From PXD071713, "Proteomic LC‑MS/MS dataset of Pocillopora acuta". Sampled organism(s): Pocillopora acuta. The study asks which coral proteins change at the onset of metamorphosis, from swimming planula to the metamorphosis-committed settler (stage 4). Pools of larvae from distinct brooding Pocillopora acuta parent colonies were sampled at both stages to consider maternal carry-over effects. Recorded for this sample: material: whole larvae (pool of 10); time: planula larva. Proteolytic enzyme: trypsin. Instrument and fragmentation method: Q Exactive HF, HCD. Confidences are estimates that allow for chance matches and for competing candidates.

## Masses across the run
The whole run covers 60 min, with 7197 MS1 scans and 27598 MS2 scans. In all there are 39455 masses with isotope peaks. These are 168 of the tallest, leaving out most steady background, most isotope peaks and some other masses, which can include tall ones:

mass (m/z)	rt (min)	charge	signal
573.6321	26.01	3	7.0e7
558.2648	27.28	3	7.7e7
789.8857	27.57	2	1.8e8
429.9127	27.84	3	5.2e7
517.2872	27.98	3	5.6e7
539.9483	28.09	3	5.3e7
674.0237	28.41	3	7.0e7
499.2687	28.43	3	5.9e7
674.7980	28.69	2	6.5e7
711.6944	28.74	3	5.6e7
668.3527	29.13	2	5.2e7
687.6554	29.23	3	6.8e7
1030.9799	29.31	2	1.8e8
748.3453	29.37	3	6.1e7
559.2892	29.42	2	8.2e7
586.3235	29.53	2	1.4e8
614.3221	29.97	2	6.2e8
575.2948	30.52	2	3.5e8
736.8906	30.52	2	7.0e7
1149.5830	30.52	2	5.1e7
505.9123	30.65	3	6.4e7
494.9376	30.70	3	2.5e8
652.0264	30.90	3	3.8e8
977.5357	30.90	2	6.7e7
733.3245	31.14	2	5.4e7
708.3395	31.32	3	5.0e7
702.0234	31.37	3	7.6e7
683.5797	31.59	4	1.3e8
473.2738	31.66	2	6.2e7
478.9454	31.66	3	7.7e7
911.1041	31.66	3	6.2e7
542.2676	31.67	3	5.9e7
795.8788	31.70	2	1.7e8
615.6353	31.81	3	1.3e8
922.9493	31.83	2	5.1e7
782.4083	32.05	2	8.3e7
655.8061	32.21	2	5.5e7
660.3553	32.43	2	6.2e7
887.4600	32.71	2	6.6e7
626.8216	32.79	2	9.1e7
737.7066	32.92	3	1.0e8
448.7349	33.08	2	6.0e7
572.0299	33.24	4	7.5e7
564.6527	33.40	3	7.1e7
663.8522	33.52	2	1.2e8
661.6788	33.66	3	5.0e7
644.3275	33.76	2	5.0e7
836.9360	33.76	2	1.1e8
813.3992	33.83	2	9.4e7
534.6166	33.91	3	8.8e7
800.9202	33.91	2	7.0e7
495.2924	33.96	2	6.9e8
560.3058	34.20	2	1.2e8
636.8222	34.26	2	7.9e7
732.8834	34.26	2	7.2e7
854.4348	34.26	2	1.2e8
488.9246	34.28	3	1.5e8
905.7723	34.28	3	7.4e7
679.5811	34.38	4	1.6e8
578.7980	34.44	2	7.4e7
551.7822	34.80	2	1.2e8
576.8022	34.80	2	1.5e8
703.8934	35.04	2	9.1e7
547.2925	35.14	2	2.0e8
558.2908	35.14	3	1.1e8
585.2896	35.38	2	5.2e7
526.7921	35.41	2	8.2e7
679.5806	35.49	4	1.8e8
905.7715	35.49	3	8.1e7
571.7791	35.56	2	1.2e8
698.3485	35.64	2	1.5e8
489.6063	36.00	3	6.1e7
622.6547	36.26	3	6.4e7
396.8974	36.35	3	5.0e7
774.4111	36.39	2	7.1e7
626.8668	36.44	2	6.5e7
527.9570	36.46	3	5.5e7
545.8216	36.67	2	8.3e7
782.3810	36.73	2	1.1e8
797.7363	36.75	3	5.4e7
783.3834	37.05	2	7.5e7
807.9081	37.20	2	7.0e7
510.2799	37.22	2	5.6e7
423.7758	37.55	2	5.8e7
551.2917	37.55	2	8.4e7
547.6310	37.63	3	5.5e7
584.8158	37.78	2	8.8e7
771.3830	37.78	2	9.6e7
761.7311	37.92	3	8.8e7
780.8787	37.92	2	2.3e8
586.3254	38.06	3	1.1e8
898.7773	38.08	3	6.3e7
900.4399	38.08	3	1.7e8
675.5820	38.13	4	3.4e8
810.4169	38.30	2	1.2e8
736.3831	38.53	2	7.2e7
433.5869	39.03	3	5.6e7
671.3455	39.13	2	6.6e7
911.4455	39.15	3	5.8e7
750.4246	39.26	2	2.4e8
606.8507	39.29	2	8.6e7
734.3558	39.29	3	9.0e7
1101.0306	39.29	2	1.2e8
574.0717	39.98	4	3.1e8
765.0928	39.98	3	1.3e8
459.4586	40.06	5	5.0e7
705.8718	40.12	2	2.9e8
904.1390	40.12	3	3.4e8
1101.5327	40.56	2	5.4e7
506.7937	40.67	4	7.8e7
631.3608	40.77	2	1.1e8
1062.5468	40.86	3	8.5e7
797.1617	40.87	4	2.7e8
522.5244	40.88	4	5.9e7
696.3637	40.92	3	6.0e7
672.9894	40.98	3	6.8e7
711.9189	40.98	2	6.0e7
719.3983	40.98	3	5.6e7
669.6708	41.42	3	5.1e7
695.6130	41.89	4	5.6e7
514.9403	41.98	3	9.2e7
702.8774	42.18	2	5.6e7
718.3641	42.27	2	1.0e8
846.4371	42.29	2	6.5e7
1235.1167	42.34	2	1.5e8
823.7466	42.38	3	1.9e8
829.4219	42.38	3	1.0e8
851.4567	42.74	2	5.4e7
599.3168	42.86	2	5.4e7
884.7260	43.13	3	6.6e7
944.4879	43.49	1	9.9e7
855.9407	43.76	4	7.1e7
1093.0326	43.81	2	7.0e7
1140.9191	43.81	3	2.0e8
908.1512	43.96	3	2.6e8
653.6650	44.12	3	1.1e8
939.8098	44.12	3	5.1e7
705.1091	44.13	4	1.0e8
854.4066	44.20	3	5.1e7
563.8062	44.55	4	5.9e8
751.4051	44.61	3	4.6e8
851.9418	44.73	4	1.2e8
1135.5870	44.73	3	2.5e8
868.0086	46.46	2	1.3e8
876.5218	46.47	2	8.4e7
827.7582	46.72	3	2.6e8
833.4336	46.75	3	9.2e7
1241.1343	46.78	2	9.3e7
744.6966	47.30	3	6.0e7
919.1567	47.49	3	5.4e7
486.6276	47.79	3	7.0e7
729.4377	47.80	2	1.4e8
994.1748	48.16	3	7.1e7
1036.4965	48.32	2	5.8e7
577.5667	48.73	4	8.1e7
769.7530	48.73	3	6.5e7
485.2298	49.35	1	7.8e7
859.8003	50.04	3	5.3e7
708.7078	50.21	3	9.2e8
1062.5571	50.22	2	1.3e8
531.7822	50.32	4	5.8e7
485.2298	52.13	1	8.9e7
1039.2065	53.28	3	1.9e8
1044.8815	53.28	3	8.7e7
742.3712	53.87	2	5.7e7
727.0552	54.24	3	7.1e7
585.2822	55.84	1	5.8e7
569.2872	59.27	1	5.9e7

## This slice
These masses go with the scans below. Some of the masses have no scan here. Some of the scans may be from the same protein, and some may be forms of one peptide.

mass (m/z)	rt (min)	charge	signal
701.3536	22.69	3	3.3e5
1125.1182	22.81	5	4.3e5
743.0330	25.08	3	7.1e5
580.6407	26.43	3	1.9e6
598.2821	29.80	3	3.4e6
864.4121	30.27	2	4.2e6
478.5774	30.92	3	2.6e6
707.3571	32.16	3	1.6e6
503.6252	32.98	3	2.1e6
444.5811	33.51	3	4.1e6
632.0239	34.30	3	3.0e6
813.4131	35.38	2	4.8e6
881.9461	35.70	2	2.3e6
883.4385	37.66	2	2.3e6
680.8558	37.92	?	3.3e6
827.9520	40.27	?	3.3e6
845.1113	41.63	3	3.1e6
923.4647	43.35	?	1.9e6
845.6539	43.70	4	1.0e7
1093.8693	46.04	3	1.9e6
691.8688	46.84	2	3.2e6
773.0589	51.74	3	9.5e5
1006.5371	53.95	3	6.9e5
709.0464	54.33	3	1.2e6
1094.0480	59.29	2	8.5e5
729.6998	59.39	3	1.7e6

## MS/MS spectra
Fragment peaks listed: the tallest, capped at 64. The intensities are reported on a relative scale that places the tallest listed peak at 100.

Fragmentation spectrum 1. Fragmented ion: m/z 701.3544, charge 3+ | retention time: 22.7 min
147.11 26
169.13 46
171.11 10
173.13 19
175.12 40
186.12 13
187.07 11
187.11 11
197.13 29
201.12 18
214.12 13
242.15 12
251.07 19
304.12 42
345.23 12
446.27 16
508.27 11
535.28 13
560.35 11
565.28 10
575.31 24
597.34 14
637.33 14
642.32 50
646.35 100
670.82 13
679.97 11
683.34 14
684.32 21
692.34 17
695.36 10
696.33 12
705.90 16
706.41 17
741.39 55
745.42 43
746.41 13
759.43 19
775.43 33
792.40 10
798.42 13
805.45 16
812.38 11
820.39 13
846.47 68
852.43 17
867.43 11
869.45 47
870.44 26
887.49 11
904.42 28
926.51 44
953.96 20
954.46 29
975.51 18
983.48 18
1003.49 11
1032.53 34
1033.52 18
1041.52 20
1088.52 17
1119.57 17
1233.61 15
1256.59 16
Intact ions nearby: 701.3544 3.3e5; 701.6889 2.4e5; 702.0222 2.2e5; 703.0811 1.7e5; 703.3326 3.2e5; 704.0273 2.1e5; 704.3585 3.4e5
Peptide call: LRNEEVQNSGETVAETVAR
Confidence in the match: 99%
Source protein: Elongation factor Ts, mitochondrial (pdam_00008054, A0A3M6TEA0, Pocillopora damicornis)
Matched peaks: internal VA = 171.11 | internal TV-CO = 173.13 | y1 = 175.12 | internal GE = 187.07 | internal TV = 201.12 | y3 = 345.23 | y4 = 446.27 | y5 = 575.31 | b5 = 642.32 | y6 = 646.35 | b12-NH3²⁺ = 670.82 | prec-H2O³⁺ = 695.36 | b6 = 741.39 | y7 = 745.42 | b15-NH3²⁺ = 820.39 | y8 = 846.47 | b7-NH3 = 852.43 | b7 = 869.45 | y9 = 975.51 | b8 = 983.48 | y10 = 1032.53 | y11 = 1119.57 | y12 = 1233.61 | b11 = 1256.59

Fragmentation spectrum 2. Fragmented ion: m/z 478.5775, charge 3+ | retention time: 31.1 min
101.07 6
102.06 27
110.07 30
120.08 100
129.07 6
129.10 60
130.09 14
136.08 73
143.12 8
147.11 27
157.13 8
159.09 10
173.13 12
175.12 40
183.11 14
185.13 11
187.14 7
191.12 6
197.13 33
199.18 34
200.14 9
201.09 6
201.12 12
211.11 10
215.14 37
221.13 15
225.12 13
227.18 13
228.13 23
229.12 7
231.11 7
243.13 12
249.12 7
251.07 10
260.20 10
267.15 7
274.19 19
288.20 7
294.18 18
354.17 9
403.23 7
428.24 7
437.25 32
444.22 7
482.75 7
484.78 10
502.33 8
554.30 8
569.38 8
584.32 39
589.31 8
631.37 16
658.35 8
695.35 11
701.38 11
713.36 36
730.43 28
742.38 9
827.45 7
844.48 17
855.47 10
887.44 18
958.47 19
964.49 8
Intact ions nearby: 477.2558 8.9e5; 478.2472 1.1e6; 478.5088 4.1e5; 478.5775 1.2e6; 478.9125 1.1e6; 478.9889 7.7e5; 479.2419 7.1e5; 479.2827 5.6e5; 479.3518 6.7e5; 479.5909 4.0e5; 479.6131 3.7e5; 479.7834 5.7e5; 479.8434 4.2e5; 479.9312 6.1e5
Peptide call: INTFAGEFEHLR
Confidence in the match: 99%
Source protein: Elongation factor Ts, mitochondrial (pdam_00008054, A0A3M6TEA0, Pocillopora damicornis)
Matched peaks: imm. E = 102.06 | imm. H = 110.07 | imm. F = 120.08 | y1 = 175.12 | a2 = 200.14 | b2-NH3 = 211.11 | b2 = 228.13 | y2 = 288.20 | y7²⁺ = 444.22 | y4 = 554.30 | y5 = 701.38 | y7 = 887.44 | y8 = 958.47

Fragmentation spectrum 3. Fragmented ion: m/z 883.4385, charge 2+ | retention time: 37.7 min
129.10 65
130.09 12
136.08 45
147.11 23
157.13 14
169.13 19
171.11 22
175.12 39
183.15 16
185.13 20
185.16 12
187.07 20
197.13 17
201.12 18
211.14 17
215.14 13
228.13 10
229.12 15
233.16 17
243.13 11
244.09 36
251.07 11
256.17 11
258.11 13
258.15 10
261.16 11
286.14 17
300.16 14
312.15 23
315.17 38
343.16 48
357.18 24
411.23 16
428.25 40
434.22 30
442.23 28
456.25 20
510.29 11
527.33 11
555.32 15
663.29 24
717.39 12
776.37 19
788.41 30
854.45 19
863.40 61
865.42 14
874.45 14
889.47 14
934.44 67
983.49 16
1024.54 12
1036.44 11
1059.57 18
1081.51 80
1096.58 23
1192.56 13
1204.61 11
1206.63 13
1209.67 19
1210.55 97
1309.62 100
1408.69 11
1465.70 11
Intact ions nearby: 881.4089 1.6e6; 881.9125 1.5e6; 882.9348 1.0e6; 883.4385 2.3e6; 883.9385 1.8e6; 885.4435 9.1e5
Peptide call: IGEGVVEFASLNDMQR isolated at M+1
Confidence in the match: 99%
Source protein: RRM domain-containing protein (pdam_00006365, A0A3M6TR45, Pocillopora damicornis)
Matched peaks: b2 = 171.11 | y1 = 175.12 | internal GE = 187.07 | internal SL = 201.12 | internal LN = 228.13 | internal VE = 229.12 | internal GEG = 244.09 | internal GVV = 256.17 | internal EGV = 286.14 | b3 = 300.16 | internal SLN = 315.17 | internal LND = 343.16 | b4 = 357.18 | a5 = 428.25 | y3 = 434.22 | b5 = 456.25 | b6 = 555.32 | y5 = 663.29 | y6 = 776.37 | y7 = 863.40 | y8 = 934.44 | y9 = 1081.51 | y10 = 1210.55 | y11 = 1309.62 | y12 = 1408.69 | y13 = 1465.70

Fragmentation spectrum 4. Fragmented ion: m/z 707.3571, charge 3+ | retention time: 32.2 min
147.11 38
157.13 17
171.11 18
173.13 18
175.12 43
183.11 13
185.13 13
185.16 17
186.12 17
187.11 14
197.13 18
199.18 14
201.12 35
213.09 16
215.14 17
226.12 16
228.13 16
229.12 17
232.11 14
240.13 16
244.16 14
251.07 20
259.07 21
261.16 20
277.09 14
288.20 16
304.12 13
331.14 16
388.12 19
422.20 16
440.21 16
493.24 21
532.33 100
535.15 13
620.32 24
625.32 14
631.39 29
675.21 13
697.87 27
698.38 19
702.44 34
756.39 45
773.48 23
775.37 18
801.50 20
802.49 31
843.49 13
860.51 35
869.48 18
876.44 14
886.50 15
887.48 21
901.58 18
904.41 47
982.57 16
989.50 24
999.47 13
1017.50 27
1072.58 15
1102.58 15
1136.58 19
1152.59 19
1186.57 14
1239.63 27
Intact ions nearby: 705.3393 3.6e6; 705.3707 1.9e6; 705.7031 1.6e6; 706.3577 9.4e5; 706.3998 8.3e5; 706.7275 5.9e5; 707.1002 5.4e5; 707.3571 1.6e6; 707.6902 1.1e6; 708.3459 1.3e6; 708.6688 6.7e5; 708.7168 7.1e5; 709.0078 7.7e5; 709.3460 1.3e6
Peptide call: IRNDFEELLDEQKLDNK isolated at M+1
Confidence in the match: 55%
Source protein: Transcription elongation regulator 1 (pdam_00002162, A0A3M6U1M4, Pocillopora damicornis), if the peptide is right
Matched peaks: y1 = 147.11 | y2 = 261.16 | b6 = 775.37 | b7 = 904.41 | y8 = 989.50 | b8-H2O = 999.47 | b8 = 1017.50 | y9 = 1102.58

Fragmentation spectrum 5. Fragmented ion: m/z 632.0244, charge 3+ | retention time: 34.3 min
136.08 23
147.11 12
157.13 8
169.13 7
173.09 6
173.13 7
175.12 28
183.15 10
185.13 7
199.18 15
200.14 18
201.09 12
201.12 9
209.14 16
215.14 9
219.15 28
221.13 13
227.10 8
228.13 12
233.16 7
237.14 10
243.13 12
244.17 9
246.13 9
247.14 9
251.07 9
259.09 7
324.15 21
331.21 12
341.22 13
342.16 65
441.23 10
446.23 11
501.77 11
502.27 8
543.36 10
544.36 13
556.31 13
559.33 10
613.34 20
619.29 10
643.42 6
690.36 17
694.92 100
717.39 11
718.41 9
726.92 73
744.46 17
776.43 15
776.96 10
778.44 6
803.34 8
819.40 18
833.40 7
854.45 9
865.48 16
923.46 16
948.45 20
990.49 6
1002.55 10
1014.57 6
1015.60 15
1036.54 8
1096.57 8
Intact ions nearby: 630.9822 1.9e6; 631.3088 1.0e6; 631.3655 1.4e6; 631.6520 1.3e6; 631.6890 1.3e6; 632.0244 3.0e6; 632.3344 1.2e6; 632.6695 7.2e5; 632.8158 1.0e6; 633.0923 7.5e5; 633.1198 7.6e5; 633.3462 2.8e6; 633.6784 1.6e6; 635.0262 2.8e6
Peptide call: GFHVPELVNRPM[Oxidation]LVLR isolated at M+1
Confidence in the match: 85%
Source protein: Fascin (pdam_00005405, A0A3M6U3G6, Pocillopora damicornis)
Matched peaks: y1 = 175.12 | b3-H2O = 324.15 | b3 = 342.16 | b4 = 441.23 | y12-CH4SO²⁺ = 694.92 | y12-NH3²⁺ = 718.41 | y12²⁺ = 726.92

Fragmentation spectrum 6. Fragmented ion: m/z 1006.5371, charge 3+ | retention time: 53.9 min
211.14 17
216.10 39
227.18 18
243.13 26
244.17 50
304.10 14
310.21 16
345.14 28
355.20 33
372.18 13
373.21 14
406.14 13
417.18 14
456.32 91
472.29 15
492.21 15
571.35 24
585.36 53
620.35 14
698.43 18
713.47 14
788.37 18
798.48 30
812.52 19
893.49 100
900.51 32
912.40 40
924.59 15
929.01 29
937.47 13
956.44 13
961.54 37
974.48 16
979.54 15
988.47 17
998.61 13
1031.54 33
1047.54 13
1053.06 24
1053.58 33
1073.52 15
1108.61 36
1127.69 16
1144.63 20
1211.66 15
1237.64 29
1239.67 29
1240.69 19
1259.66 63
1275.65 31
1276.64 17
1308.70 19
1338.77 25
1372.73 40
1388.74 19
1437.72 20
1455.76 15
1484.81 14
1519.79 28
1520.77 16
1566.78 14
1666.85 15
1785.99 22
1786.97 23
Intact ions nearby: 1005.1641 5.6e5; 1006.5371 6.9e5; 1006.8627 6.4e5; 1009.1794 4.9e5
Peptide call: LIIDKDLLEEGVLEEAEFYNIDPLVK
Confidence in the match: 99%
Source protein: BTB domain-containing protein (pdam_00005442, A0A3M6U3G4, Pocillopora damicornis)
Matched peaks: b2 = 227.18 | internal LEE = 372.18 | y4 = 456.32 | y5 = 571.35 | b11²⁺ = 620.35 | y7 = 798.48 | b8 = 924.59 | y8 = 961.54 | y17-NH3²⁺ = 974.48 | y18²⁺ = 1047.54 | y9 = 1108.61 | y10 = 1237.64 | b11 = 1239.67 | y11 = 1308.70 | b12 = 1338.77 | y12 = 1437.72 | y13 = 1566.78

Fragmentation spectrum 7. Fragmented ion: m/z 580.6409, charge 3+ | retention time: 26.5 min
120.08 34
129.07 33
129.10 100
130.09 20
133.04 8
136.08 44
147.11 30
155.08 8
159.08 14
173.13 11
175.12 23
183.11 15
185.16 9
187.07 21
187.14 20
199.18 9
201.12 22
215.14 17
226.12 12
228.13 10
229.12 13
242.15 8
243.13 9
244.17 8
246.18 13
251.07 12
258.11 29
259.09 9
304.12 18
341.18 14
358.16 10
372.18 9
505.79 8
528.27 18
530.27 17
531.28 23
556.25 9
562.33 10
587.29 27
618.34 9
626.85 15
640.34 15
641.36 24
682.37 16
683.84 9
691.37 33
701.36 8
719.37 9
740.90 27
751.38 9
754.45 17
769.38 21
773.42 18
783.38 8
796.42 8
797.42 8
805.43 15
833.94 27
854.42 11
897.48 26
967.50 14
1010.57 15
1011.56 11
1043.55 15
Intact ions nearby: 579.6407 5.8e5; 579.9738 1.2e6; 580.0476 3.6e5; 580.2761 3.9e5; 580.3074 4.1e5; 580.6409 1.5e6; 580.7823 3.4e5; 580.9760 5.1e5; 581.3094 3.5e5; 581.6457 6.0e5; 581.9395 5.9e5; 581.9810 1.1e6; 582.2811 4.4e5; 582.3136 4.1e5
Peptide call: HLSAM[Oxidation]IGGAIGENVQVK
Confidence in the match: 90%
Source protein: Putative 2'-deoxynucleoside 5'-phosphate N-hydrolase 1 (pdam_00015751, A0A3M6T6Z8, Pocillopora damicornis)
Matched peaks: y1-H2O = 129.10 | y1-NH3 = 130.09 | y1 = 147.11 | y2 = 246.18 | b5 = 556.25 | b14²⁺ = 683.84 | y7 = 773.42 | b8 = 783.38 | b9 = 854.42 | b10 = 967.50

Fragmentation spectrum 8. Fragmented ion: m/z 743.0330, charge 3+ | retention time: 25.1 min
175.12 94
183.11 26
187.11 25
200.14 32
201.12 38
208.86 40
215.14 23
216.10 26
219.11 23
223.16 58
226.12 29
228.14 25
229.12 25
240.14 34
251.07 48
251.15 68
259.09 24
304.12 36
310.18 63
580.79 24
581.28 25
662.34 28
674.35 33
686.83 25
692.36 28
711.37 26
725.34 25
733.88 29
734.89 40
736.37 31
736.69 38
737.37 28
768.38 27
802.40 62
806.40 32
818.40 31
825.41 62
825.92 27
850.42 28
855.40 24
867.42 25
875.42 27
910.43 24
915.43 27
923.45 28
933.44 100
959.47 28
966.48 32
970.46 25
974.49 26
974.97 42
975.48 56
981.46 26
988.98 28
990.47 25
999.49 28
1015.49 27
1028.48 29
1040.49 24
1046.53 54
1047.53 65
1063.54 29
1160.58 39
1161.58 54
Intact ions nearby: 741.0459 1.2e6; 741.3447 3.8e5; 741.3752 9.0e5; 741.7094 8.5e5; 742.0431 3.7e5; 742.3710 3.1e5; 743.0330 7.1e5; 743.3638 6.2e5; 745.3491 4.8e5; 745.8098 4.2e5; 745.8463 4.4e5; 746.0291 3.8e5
Peptide call: HLLQVGEETNHNYPDAVYK
Confidence in the match: 60%
Source protein: Fibrinogen C-terminal domain-containing protein (pdam_00013190, A0A3M6ULC9, Pocillopora damicornis), if the peptide is right
Matched peaks: a2 = 223.16 | b2 = 251.15 | y2 = 310.18 | y6-H2O = 674.35 | b12²⁺ = 686.83 | y6 = 692.36 | prec-NH3³⁺ = 737.37 | b13²⁺ = 768.38 | b17²⁺ = 959.47 | y17²⁺ = 988.98

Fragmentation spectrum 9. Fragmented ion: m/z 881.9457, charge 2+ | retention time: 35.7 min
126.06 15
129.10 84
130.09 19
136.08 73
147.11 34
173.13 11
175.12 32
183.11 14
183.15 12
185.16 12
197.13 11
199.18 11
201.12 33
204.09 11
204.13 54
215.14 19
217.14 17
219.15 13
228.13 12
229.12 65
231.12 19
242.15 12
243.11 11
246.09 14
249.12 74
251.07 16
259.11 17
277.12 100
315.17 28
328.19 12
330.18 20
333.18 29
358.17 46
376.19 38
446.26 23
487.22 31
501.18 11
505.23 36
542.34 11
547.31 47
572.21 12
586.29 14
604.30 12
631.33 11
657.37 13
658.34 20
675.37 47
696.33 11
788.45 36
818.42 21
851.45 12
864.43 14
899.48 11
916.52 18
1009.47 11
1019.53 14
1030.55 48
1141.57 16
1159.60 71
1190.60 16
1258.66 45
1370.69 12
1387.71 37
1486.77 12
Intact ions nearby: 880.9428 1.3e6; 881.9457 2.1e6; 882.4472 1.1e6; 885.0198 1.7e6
Peptide call: EFVEVENQIQTLEGK
Confidence in the match: 99%
Source protein: Uncharacterized protein (pdam_00017944, A0A3M6UU38, Pocillopora damicornis)
Matched peaks: y1-H2O = 129.10 | y1-NH3 = 130.09 | y1 = 147.11 | internal TL-H2O = 197.13 | internal VE-CO = 201.12 | y2 = 204.13 | internal TL = 215.14 | internal VE = 229.12 | internal QI = 242.15 | internal NQ = 243.11 | a2 = 249.12 | b2-H2O = 259.11 | b2 = 277.12 | y3-H2O = 315.17 | internal VEV = 328.19 | y3 = 333.18 | b3-H2O = 358.17 | b3 = 376.19 | y4 = 446.26 | b4-H2O = 487.22 | b4 = 505.23 | y5 = 547.31 | b5-H2O = 586.29 | b5 = 604.30 | y6-NH3 = 658.34 | y6 = 675.37 | y7 = 788.45 | y8-NH3 = 899.48 | y8 = 916.52 | y9 = 1030.55 | y10 = 1159.60 | y11 = 1258.66 | y12-NH3 = 1370.69 | y12 = 1387.71 | y13 = 1486.77

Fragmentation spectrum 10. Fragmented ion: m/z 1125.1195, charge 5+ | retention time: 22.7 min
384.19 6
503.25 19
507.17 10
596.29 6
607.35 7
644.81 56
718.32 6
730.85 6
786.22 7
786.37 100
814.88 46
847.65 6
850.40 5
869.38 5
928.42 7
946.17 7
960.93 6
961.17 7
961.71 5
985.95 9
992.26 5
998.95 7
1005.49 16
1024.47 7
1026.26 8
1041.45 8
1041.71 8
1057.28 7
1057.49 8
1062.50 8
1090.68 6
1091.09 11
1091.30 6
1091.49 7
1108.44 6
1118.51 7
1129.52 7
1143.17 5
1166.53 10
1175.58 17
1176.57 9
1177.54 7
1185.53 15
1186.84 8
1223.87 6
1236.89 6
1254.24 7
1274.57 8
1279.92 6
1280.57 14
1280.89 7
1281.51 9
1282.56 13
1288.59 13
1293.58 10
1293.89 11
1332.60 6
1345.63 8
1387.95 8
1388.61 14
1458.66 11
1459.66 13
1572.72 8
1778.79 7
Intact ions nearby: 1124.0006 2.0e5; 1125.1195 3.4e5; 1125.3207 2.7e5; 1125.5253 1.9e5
Peptide call: unassigned

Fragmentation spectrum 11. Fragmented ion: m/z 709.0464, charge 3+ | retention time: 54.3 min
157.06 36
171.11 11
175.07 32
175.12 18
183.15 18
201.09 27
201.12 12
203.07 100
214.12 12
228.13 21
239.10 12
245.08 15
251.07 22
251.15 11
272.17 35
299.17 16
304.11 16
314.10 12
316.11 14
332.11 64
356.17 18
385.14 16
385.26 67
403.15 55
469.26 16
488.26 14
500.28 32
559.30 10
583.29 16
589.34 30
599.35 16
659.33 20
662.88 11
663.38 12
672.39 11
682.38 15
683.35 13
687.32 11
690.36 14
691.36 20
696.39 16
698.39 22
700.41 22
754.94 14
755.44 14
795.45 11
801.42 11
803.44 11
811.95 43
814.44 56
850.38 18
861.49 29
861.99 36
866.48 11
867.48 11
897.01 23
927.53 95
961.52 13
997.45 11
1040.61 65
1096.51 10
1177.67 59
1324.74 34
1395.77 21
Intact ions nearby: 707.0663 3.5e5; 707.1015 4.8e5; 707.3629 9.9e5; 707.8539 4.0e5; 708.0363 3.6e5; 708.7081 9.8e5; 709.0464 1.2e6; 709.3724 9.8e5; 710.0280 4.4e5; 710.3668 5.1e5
Peptide call: none found

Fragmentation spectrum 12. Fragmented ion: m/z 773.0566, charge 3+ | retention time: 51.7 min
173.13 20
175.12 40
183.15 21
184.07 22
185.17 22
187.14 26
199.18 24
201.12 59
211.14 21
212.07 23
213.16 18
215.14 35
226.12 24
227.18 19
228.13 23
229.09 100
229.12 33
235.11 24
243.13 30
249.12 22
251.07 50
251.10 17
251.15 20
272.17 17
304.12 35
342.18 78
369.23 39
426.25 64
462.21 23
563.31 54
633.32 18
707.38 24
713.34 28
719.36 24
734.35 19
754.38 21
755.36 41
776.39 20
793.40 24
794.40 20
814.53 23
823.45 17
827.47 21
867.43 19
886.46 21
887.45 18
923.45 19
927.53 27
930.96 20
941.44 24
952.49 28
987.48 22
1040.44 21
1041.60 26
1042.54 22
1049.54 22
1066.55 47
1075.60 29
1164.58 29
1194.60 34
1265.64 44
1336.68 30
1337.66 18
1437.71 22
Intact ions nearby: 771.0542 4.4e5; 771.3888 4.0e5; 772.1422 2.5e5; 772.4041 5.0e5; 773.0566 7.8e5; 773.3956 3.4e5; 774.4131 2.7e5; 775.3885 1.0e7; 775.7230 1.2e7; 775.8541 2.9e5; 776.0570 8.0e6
Peptide call: HILEDVSM[Oxidation]VLDEEAEVFVVK
Confidence in the match: 50%
Source protein: PWI domain-containing protein (pdam_00022559, A0A3M6V1S2, Pocillopora damicornis), if the peptide is right
Matched peaks: y3²⁺ = 173.13 | b2 = 251.15 | b8-H2O²⁺ = 462.21 | b6 = 707.38 | b7-H2O = 776.39 | b7 = 794.40 | b8 = 941.44 | y9 = 1049.54 | y10 = 1164.58

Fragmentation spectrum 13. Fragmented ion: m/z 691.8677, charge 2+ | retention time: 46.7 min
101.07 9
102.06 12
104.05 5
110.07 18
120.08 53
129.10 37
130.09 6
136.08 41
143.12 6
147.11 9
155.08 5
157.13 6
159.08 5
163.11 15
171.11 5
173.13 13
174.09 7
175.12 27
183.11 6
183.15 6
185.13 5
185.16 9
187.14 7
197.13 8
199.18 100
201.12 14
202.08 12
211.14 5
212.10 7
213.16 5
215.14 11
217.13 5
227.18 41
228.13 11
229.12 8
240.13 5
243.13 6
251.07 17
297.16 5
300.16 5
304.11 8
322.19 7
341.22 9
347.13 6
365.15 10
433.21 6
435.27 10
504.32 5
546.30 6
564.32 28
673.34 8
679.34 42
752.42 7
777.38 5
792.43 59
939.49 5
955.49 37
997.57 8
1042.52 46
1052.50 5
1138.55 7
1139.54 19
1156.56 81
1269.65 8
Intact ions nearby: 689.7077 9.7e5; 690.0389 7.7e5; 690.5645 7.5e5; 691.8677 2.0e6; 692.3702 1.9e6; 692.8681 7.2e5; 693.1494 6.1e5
Peptide call: LLNSYIDELFR
Confidence in the match: 99%
Source protein: Transcription elongation regulator 1 (pdam_00002162, A0A3M6U1M4, Pocillopora damicornis)
Matched peaks: imm. E = 102.06 | imm. F = 120.08 | imm. Y = 136.08 | internal NS-CO = 174.09 | y1 = 175.12 | a2 = 199.18 | internal ID-CO = 201.12 | internal NS = 202.08 | internal EL-CO = 215.14 | b2 = 227.18 | internal LN = 228.13 | internal ID = 229.12 | internal EL = 243.13 | y2 = 322.19 | b3 = 341.22 | internal NSY-H2O = 347.13 | internal NSY = 365.15 | y3 = 435.27 | y4-H2O = 546.30 | y4 = 564.32 | y5 = 679.34 | y6 = 792.43 | y7 = 955.49 | y8 = 1042.52 | y9-H2O = 1138.55 | y9-NH3 = 1139.54 | y9 = 1156.56 | y10 = 1269.65

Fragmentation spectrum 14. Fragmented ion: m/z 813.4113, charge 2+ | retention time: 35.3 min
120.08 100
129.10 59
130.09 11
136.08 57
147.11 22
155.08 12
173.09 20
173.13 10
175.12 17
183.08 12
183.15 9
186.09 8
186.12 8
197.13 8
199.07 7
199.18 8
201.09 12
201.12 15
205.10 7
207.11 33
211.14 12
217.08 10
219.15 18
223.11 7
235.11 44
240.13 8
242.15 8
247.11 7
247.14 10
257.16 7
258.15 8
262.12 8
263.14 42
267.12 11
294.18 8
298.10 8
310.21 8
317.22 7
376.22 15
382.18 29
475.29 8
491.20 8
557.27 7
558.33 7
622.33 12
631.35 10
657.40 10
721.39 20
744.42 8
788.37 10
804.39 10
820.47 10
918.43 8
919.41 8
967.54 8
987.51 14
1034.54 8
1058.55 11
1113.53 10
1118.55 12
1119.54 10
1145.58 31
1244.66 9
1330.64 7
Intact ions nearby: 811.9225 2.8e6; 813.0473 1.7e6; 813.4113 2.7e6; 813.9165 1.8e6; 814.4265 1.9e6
Peptide call: SFFVSADQLNAEVAK
Confidence in the match: 99%
Source protein: Uncharacterized protein (pdam_00017944, A0A3M6UU38, Pocillopora damicornis)
Matched peaks: imm. F = 120.08 | y1-H2O = 129.10 | y1-NH3 = 130.09 | y1 = 147.11 | y2-NH3 = 201.12 | a2 = 207.11 | b2 = 235.11 | internal VSA-H2O = 240.13 | internal VSA = 258.15 | y3 = 317.22 | b3 = 382.18 | y6 = 631.35 | y7 = 744.42 | y9 = 987.51 | y10 = 1058.55 | y11 = 1145.58 | y12 = 1244.66
Likely interfering peptide: EADTDSDGKVSYAEFVVM[Oxidation]VTQK/3 at m/z 812.38, with b2 = 201.09 | y3 = 376.22 | y4 = 475.29 | y5 = 622.33 | y6 = 721.39

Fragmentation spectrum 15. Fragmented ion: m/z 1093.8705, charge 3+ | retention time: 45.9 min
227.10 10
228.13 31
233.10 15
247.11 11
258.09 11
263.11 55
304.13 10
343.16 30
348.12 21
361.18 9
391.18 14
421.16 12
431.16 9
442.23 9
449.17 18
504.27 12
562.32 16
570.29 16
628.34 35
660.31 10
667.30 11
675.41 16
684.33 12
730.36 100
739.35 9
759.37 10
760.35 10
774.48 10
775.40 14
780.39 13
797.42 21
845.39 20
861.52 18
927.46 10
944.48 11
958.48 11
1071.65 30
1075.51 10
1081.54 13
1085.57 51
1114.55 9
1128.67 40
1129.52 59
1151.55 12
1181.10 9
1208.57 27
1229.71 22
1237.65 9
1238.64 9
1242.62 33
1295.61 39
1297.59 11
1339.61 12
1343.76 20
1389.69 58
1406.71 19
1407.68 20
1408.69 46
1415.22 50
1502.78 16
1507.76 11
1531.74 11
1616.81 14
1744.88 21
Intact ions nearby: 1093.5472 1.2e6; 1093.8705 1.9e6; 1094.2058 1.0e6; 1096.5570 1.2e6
Peptide call: SEMTPEELAQREQEEFNTGPLSVLTQSVK isolated at M+2
Confidence in the match: 90%
Source protein: Small nuclear ribonucleoprotein Sm D2 (pdam_00015442, A0A3M6T7R7, Pocillopora damicornis)
Matched peaks: b3 = 348.12 | b4-H2O = 431.16 | internal ELAQ = 442.23 | b4 = 449.17 | y5 = 562.32 | y6 = 675.41 | y7 = 774.48 | y8 = 861.52 | y10 = 1071.65 | y11 = 1128.67 | y21²⁺ = 1181.10 | y12 = 1229.71 | y22²⁺ = 1237.65 | y13 = 1343.76 | y25-NH3²⁺ = 1406.71 | y25²⁺ = 1415.22

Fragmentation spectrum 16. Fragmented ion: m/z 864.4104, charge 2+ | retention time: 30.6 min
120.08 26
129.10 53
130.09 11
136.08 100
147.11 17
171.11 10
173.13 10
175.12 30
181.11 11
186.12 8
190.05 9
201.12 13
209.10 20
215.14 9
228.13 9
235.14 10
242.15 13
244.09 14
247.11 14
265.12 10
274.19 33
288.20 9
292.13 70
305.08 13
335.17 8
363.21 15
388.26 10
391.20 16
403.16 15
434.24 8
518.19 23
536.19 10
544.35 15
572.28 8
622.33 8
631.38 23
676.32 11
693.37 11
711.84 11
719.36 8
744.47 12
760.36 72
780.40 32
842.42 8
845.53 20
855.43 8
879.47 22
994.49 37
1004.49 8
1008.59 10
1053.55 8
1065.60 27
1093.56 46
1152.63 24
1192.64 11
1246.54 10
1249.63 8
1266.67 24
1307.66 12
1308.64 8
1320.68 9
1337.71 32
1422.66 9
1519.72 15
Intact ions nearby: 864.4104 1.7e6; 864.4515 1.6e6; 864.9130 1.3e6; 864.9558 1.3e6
Peptide call: EYQDVVDVSAAYNVR
Confidence in the match: 90%
Source protein: Uncharacterized protein (pdam_00017944, A0A3M6UU38, Pocillopora damicornis)
Matched peaks: imm. Y = 136.08 | y1 = 175.12 | a2 = 265.12 | y2 = 274.19 | b3-H2O = 403.16 | b4-H2O = 518.19 | b4 = 536.19 | y5 = 622.33 | y6 = 693.37 | y7 = 780.40 | y8 = 879.47 | y9 = 994.49 | y10 = 1093.56 | y11 = 1192.64 | y12 = 1307.66

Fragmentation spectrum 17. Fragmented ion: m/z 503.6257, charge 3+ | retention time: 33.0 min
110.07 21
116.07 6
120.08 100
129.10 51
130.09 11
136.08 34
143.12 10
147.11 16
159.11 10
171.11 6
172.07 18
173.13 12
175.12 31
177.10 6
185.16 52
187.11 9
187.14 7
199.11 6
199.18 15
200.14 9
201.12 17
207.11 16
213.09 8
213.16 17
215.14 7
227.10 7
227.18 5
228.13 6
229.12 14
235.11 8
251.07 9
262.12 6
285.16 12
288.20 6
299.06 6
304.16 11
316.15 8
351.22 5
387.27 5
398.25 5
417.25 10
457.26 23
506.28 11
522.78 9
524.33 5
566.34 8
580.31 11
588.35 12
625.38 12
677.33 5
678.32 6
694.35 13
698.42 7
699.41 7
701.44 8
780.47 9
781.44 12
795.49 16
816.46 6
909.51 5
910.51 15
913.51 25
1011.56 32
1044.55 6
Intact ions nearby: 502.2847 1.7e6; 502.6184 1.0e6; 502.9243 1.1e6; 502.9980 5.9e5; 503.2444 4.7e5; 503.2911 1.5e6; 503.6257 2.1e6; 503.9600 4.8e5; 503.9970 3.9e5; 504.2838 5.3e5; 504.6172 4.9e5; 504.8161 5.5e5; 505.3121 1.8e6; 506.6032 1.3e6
Peptide call: LVNGITDGLTHVIR isolated at M+1
Confidence in the match: 95%
Source protein: cysteine desulfurase (pdam_00014781, A0A3M6U6P5, Pocillopora damicornis)
Matched peaks: imm. H = 110.07 | y1 = 175.12 | a2 = 185.16 | b2 = 213.16 | internal NGI = 285.16 | y2 = 288.20 | y3 = 387.27 | y7²⁺ = 398.25 | y9²⁺ = 506.28 | y4 = 524.33 | y5 = 625.38 | y7 = 795.49 | y8 = 910.51 | y9 = 1011.56

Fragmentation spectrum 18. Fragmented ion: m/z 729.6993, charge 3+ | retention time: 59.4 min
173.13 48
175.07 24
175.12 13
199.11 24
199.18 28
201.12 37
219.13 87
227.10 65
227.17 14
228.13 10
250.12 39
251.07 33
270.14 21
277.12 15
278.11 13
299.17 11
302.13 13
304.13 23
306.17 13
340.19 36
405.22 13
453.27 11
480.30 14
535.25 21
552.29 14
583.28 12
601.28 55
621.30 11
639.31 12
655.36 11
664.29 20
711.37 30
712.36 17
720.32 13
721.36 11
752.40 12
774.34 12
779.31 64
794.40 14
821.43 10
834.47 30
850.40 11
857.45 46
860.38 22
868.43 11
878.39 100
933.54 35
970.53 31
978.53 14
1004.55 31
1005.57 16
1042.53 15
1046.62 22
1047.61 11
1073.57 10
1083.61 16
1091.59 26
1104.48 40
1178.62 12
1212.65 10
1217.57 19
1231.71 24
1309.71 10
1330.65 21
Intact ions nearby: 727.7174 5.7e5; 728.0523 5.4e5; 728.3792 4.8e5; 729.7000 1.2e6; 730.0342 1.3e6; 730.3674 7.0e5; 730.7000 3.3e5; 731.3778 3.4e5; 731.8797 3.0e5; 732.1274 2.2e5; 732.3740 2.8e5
Peptide call: NYKEEDVPEILKEFFSSI
Confidence in the match: 99%
Source protein: Putative 2'-deoxynucleoside 5'-phosphate N-hydrolase 1 (pdam_00015751, A0A3M6T6Z8, Pocillopora damicornis)
Matched peaks: internal SS = 175.07 | internal PE-CO = 199.11 | internal IL-CO = 199.18 | y2-H2O = 201.12 | y2 = 219.13 | internal PE = 227.10 | internal IL = 227.17 | a2 = 250.12 | internal EF = 277.12 | b2 = 278.11 | y3 = 306.17 | internal PEI = 340.19 | internal KEF = 405.22 | internal PEIL = 453.27 | b4 = 535.25 | y11²⁺ = 655.36 | b5 = 664.29 | b6 = 779.31 | b13²⁺ = 794.40 | b7-H2O = 860.38 | b7 = 878.39 | y8 = 970.53 | y9 = 1083.61 | b9 = 1104.48 | y10 = 1212.65 | b10 = 1217.57 | y11 = 1309.71 | b11 = 1330.65

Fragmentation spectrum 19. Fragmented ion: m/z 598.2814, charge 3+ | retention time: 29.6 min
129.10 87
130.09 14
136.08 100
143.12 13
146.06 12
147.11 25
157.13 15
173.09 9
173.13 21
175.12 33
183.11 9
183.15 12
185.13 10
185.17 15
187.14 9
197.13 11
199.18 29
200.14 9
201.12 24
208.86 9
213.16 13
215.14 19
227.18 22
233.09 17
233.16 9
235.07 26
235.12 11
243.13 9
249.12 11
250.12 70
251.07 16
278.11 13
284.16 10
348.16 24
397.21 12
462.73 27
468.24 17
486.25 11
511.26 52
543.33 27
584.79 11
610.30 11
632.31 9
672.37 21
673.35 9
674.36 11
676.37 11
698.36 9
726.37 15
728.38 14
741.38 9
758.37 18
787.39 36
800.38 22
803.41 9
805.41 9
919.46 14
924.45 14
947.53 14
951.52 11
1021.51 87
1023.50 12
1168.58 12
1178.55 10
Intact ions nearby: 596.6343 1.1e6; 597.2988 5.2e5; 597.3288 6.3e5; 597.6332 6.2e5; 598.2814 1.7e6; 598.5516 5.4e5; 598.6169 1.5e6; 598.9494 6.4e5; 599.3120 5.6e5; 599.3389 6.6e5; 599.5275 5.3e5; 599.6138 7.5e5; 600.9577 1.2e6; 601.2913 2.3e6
Peptide call: NYSM[Oxidation]LFPHDEPLASR
Confidence in the match: 99%
Source protein: Sarcosine dehydrogenase, mitochondrial (pdam_00005853, A0A3M6U6E9, Pocillopora damicornis)
Matched peaks: imm. Y = 136.08 | internal LA-CO = 157.13 | y1 = 175.12 | internal LA = 185.13 | internal SM[Oxidation] = 235.07 | internal PH = 235.12 | a2 = 250.12 | b2 = 278.11 | internal SM[Oxidation]L = 348.16 | y8²⁺ = 462.73 | y9²⁺ = 511.26 | y5 = 543.33 | y10²⁺ = 584.79 | y6 = 672.37 | y13-CH4SO²⁺ = 726.37 | y13²⁺ = 758.37 | y7 = 787.39 | y8 = 924.45 | y9 = 1021.51 | y10 = 1168.58

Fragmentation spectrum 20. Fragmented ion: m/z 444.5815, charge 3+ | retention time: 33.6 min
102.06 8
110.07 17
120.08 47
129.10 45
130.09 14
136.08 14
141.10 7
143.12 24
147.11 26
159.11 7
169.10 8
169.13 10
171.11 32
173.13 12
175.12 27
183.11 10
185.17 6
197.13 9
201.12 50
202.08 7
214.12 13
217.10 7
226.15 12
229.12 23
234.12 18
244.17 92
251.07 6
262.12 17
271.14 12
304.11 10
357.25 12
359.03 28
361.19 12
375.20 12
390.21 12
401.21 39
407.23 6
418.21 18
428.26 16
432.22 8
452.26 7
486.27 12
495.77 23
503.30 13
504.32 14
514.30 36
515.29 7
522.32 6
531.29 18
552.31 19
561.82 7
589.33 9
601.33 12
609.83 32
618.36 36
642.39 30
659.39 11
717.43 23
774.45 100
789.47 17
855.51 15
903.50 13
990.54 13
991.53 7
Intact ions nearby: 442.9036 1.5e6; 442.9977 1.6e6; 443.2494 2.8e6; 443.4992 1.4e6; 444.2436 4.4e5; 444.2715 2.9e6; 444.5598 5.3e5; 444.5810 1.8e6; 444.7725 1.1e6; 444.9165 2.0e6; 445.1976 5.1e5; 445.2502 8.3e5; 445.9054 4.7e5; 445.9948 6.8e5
Peptide call: IDLSNFKLPER
Confidence in the match: 99%
Source protein: Large ribosomal subunit protein eL6 (pdam_00013985, A0A3M6TIJ8, Pocillopora damicornis)
Matched peaks: imm. E = 102.06 | imm. F = 120.08 | y1 = 175.12 | a2 = 201.12 | b2 = 229.12 | internal NFK = 390.21 | y3 = 401.21 | y7²⁺ = 452.26 | y8²⁺ = 495.77 | internal NFKL = 503.30 | y4 = 514.30 | y9²⁺ = 552.31 | y10²⁺ = 609.83 | y5 = 642.39 | y6 = 789.47 | y7 = 903.50 | y8 = 990.54

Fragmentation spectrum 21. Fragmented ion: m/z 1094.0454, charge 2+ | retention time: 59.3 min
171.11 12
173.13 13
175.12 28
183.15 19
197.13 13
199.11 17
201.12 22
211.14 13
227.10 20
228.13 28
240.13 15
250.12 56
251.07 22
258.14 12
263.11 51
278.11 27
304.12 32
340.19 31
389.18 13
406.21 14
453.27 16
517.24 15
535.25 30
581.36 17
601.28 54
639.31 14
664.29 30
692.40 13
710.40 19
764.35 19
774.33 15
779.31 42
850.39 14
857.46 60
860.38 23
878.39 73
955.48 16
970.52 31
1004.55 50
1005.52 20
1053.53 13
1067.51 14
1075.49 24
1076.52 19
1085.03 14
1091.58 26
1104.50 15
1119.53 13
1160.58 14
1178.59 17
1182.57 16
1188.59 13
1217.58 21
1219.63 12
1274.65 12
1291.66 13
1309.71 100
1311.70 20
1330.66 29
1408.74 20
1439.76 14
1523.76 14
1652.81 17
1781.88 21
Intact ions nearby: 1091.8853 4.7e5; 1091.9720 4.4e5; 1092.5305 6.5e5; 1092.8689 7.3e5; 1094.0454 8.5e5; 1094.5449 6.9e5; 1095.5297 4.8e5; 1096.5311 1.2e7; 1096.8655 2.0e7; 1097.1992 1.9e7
Same neutral mass as scan 18, at another charge and at about the same time. Shared peaks include scan 18's b5, b6, b7, b9, b10, b11, y8 and y11.
Peptide call: NYKEEDVPEILKEFFSSI
Confidence in the match: 99%
Source protein: Putative 2'-deoxynucleoside 5'-phosphate N-hydrolase 1 (pdam_00015751, A0A3M6T6Z8, Pocillopora damicornis)
Matched peaks: internal VP = 197.13 | internal PE-CO = 199.11 | y2-H2O = 201.12 | internal PE = 227.10 | internal KE-H2O = 240.13 | a2 = 250.12 | internal KE = 258.14 | b2 = 278.11 | internal PEI = 340.19 | b3-NH3 = 389.18 | b3 = 406.21 | internal PEIL = 453.27 | b4-H2O = 517.24 | b4 = 535.25 | internal PEILK = 581.36 | b5 = 664.29 | internal PEILKE = 710.40 | b6 = 779.31 | a7 = 850.39 | y7 = 857.46 | b7-H2O = 860.38 | b7 = 878.39 | y16²⁺ = 955.48 | y8 = 970.52 | prec-H2O²⁺ = 1085.03 | b9 = 1104.50 | b10 = 1217.58 | y11 = 1309.71 | b11 = 1330.66 | y14 = 1652.81 | y15 = 1781.88

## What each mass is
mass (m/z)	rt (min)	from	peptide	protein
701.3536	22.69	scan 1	LRNEEVQNSGETVAETVAR	Elongation factor Ts, mitochondrial (A0A3M6TEA0)
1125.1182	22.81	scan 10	not assigned	-
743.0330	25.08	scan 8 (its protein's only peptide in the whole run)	HLLQVGEETNHNYPDAVYK (uncertain)	Fibrinogen C-terminal domain-containing protein (A0A3M6ULC9), if the peptide is right (rests on one peptide)
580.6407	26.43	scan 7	HLSAM[Oxidation]IGGAIGENVQVK	Putative 2'-deoxynucleoside 5'-phosphate N-hydrolase 1 (A0A3M6T6Z8)
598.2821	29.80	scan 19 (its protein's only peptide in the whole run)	NYSM[Oxidation]LFPHDEPLASR	Sarcosine dehydrogenase, mitochondrial (A0A3M6U6E9) (rests on one peptide)
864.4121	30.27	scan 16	EYQDVVDVSAAYNVR	Uncharacterized protein (A0A3M6UU38)
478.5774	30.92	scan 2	INTFAGEFEHLR	Elongation factor Ts, mitochondrial (A0A3M6TEA0)
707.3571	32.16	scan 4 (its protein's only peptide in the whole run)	IRNDFEELLDEQKLDNK isolated at M+1 (uncertain)	Transcription elongation regulator 1 (A0A3M6U1M4), if the peptide is right (rests on one peptide)
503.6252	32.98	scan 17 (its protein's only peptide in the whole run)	LVNGITDGLTHVIR isolated at M+1	cysteine desulfurase (A0A3M6U6P5) (rests on one peptide)
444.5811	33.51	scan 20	IDLSNFKLPER	Large ribosomal subunit protein eL6 (A0A3M6TIJ8)
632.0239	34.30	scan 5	GFHVPELVNRPM[Oxidation]LVLR isolated at M+1	Fascin (A0A3M6U3G6)
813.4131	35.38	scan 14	SFFVSADQLNAEVAK	Uncharacterized protein (A0A3M6UU38)
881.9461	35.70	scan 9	EFVEVENQIQTLEGK	Uncharacterized protein (A0A3M6UU38)
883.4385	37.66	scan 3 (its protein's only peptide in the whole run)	IGEGVVEFASLNDMQR isolated at M+1	RRM domain-containing protein (A0A3M6TR45) (rests on one peptide)
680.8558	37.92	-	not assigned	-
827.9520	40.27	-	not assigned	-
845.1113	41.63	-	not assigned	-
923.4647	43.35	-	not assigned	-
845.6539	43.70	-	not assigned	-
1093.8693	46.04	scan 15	SEMTPEELAQREQEEFNTGPLSVLTQSVK isolated at M+2	Small nuclear ribonucleoprotein Sm D2 (A0A3M6T7R7)
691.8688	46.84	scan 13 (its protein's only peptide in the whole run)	LLNSYIDELFR	Transcription elongation regulator 1 (A0A3M6U1M4) (rests on one peptide)
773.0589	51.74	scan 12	HILEDVSM[Oxidation]VLDEEAEVFVVK (uncertain)	PWI domain-containing protein (A0A3M6V1S2), if the peptide is right
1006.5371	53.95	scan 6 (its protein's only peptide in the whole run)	LIIDKDLLEEGVLEEAEFYNIDPLVK	BTB domain-containing protein (A0A3M6U3G4) (rests on one peptide)
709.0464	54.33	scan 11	not assigned	-
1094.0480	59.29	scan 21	NYKEEDVPEILKEFFSSI	Putative 2'-deoxynucleoside 5'-phosphate N-hydrolase 1 (A0A3M6T6Z8)
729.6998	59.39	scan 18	NYKEEDVPEILKEFFSSI	Putative 2'-deoxynucleoside 5'-phosphate N-hydrolase 1 (A0A3M6T6Z8)

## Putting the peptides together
- Scans 1 and 2: 2 peptides of Elongation factor Ts, mitochondrial (pdam_00008054, A0A3M6TEA0, Pocillopora damicornis). These scans cover residues 161-172 and 180-198 of its 335 residues.
- Scans 7, 18 and 21: 2 peptides of Putative 2'-deoxynucleoside 5'-phosphate N-hydrolase 1 (pdam_00015751, A0A3M6T6Z8, Pocillopora damicornis). These scans cover residues 109-143 of its 143 residues.
- Scans 9, 14 and 16: 3 peptides of Uncharacterized protein (pdam_00017944, A0A3M6UU38, Pocillopora damicornis). These scans cover residues 163-177 and 214-243 of its 657 residues.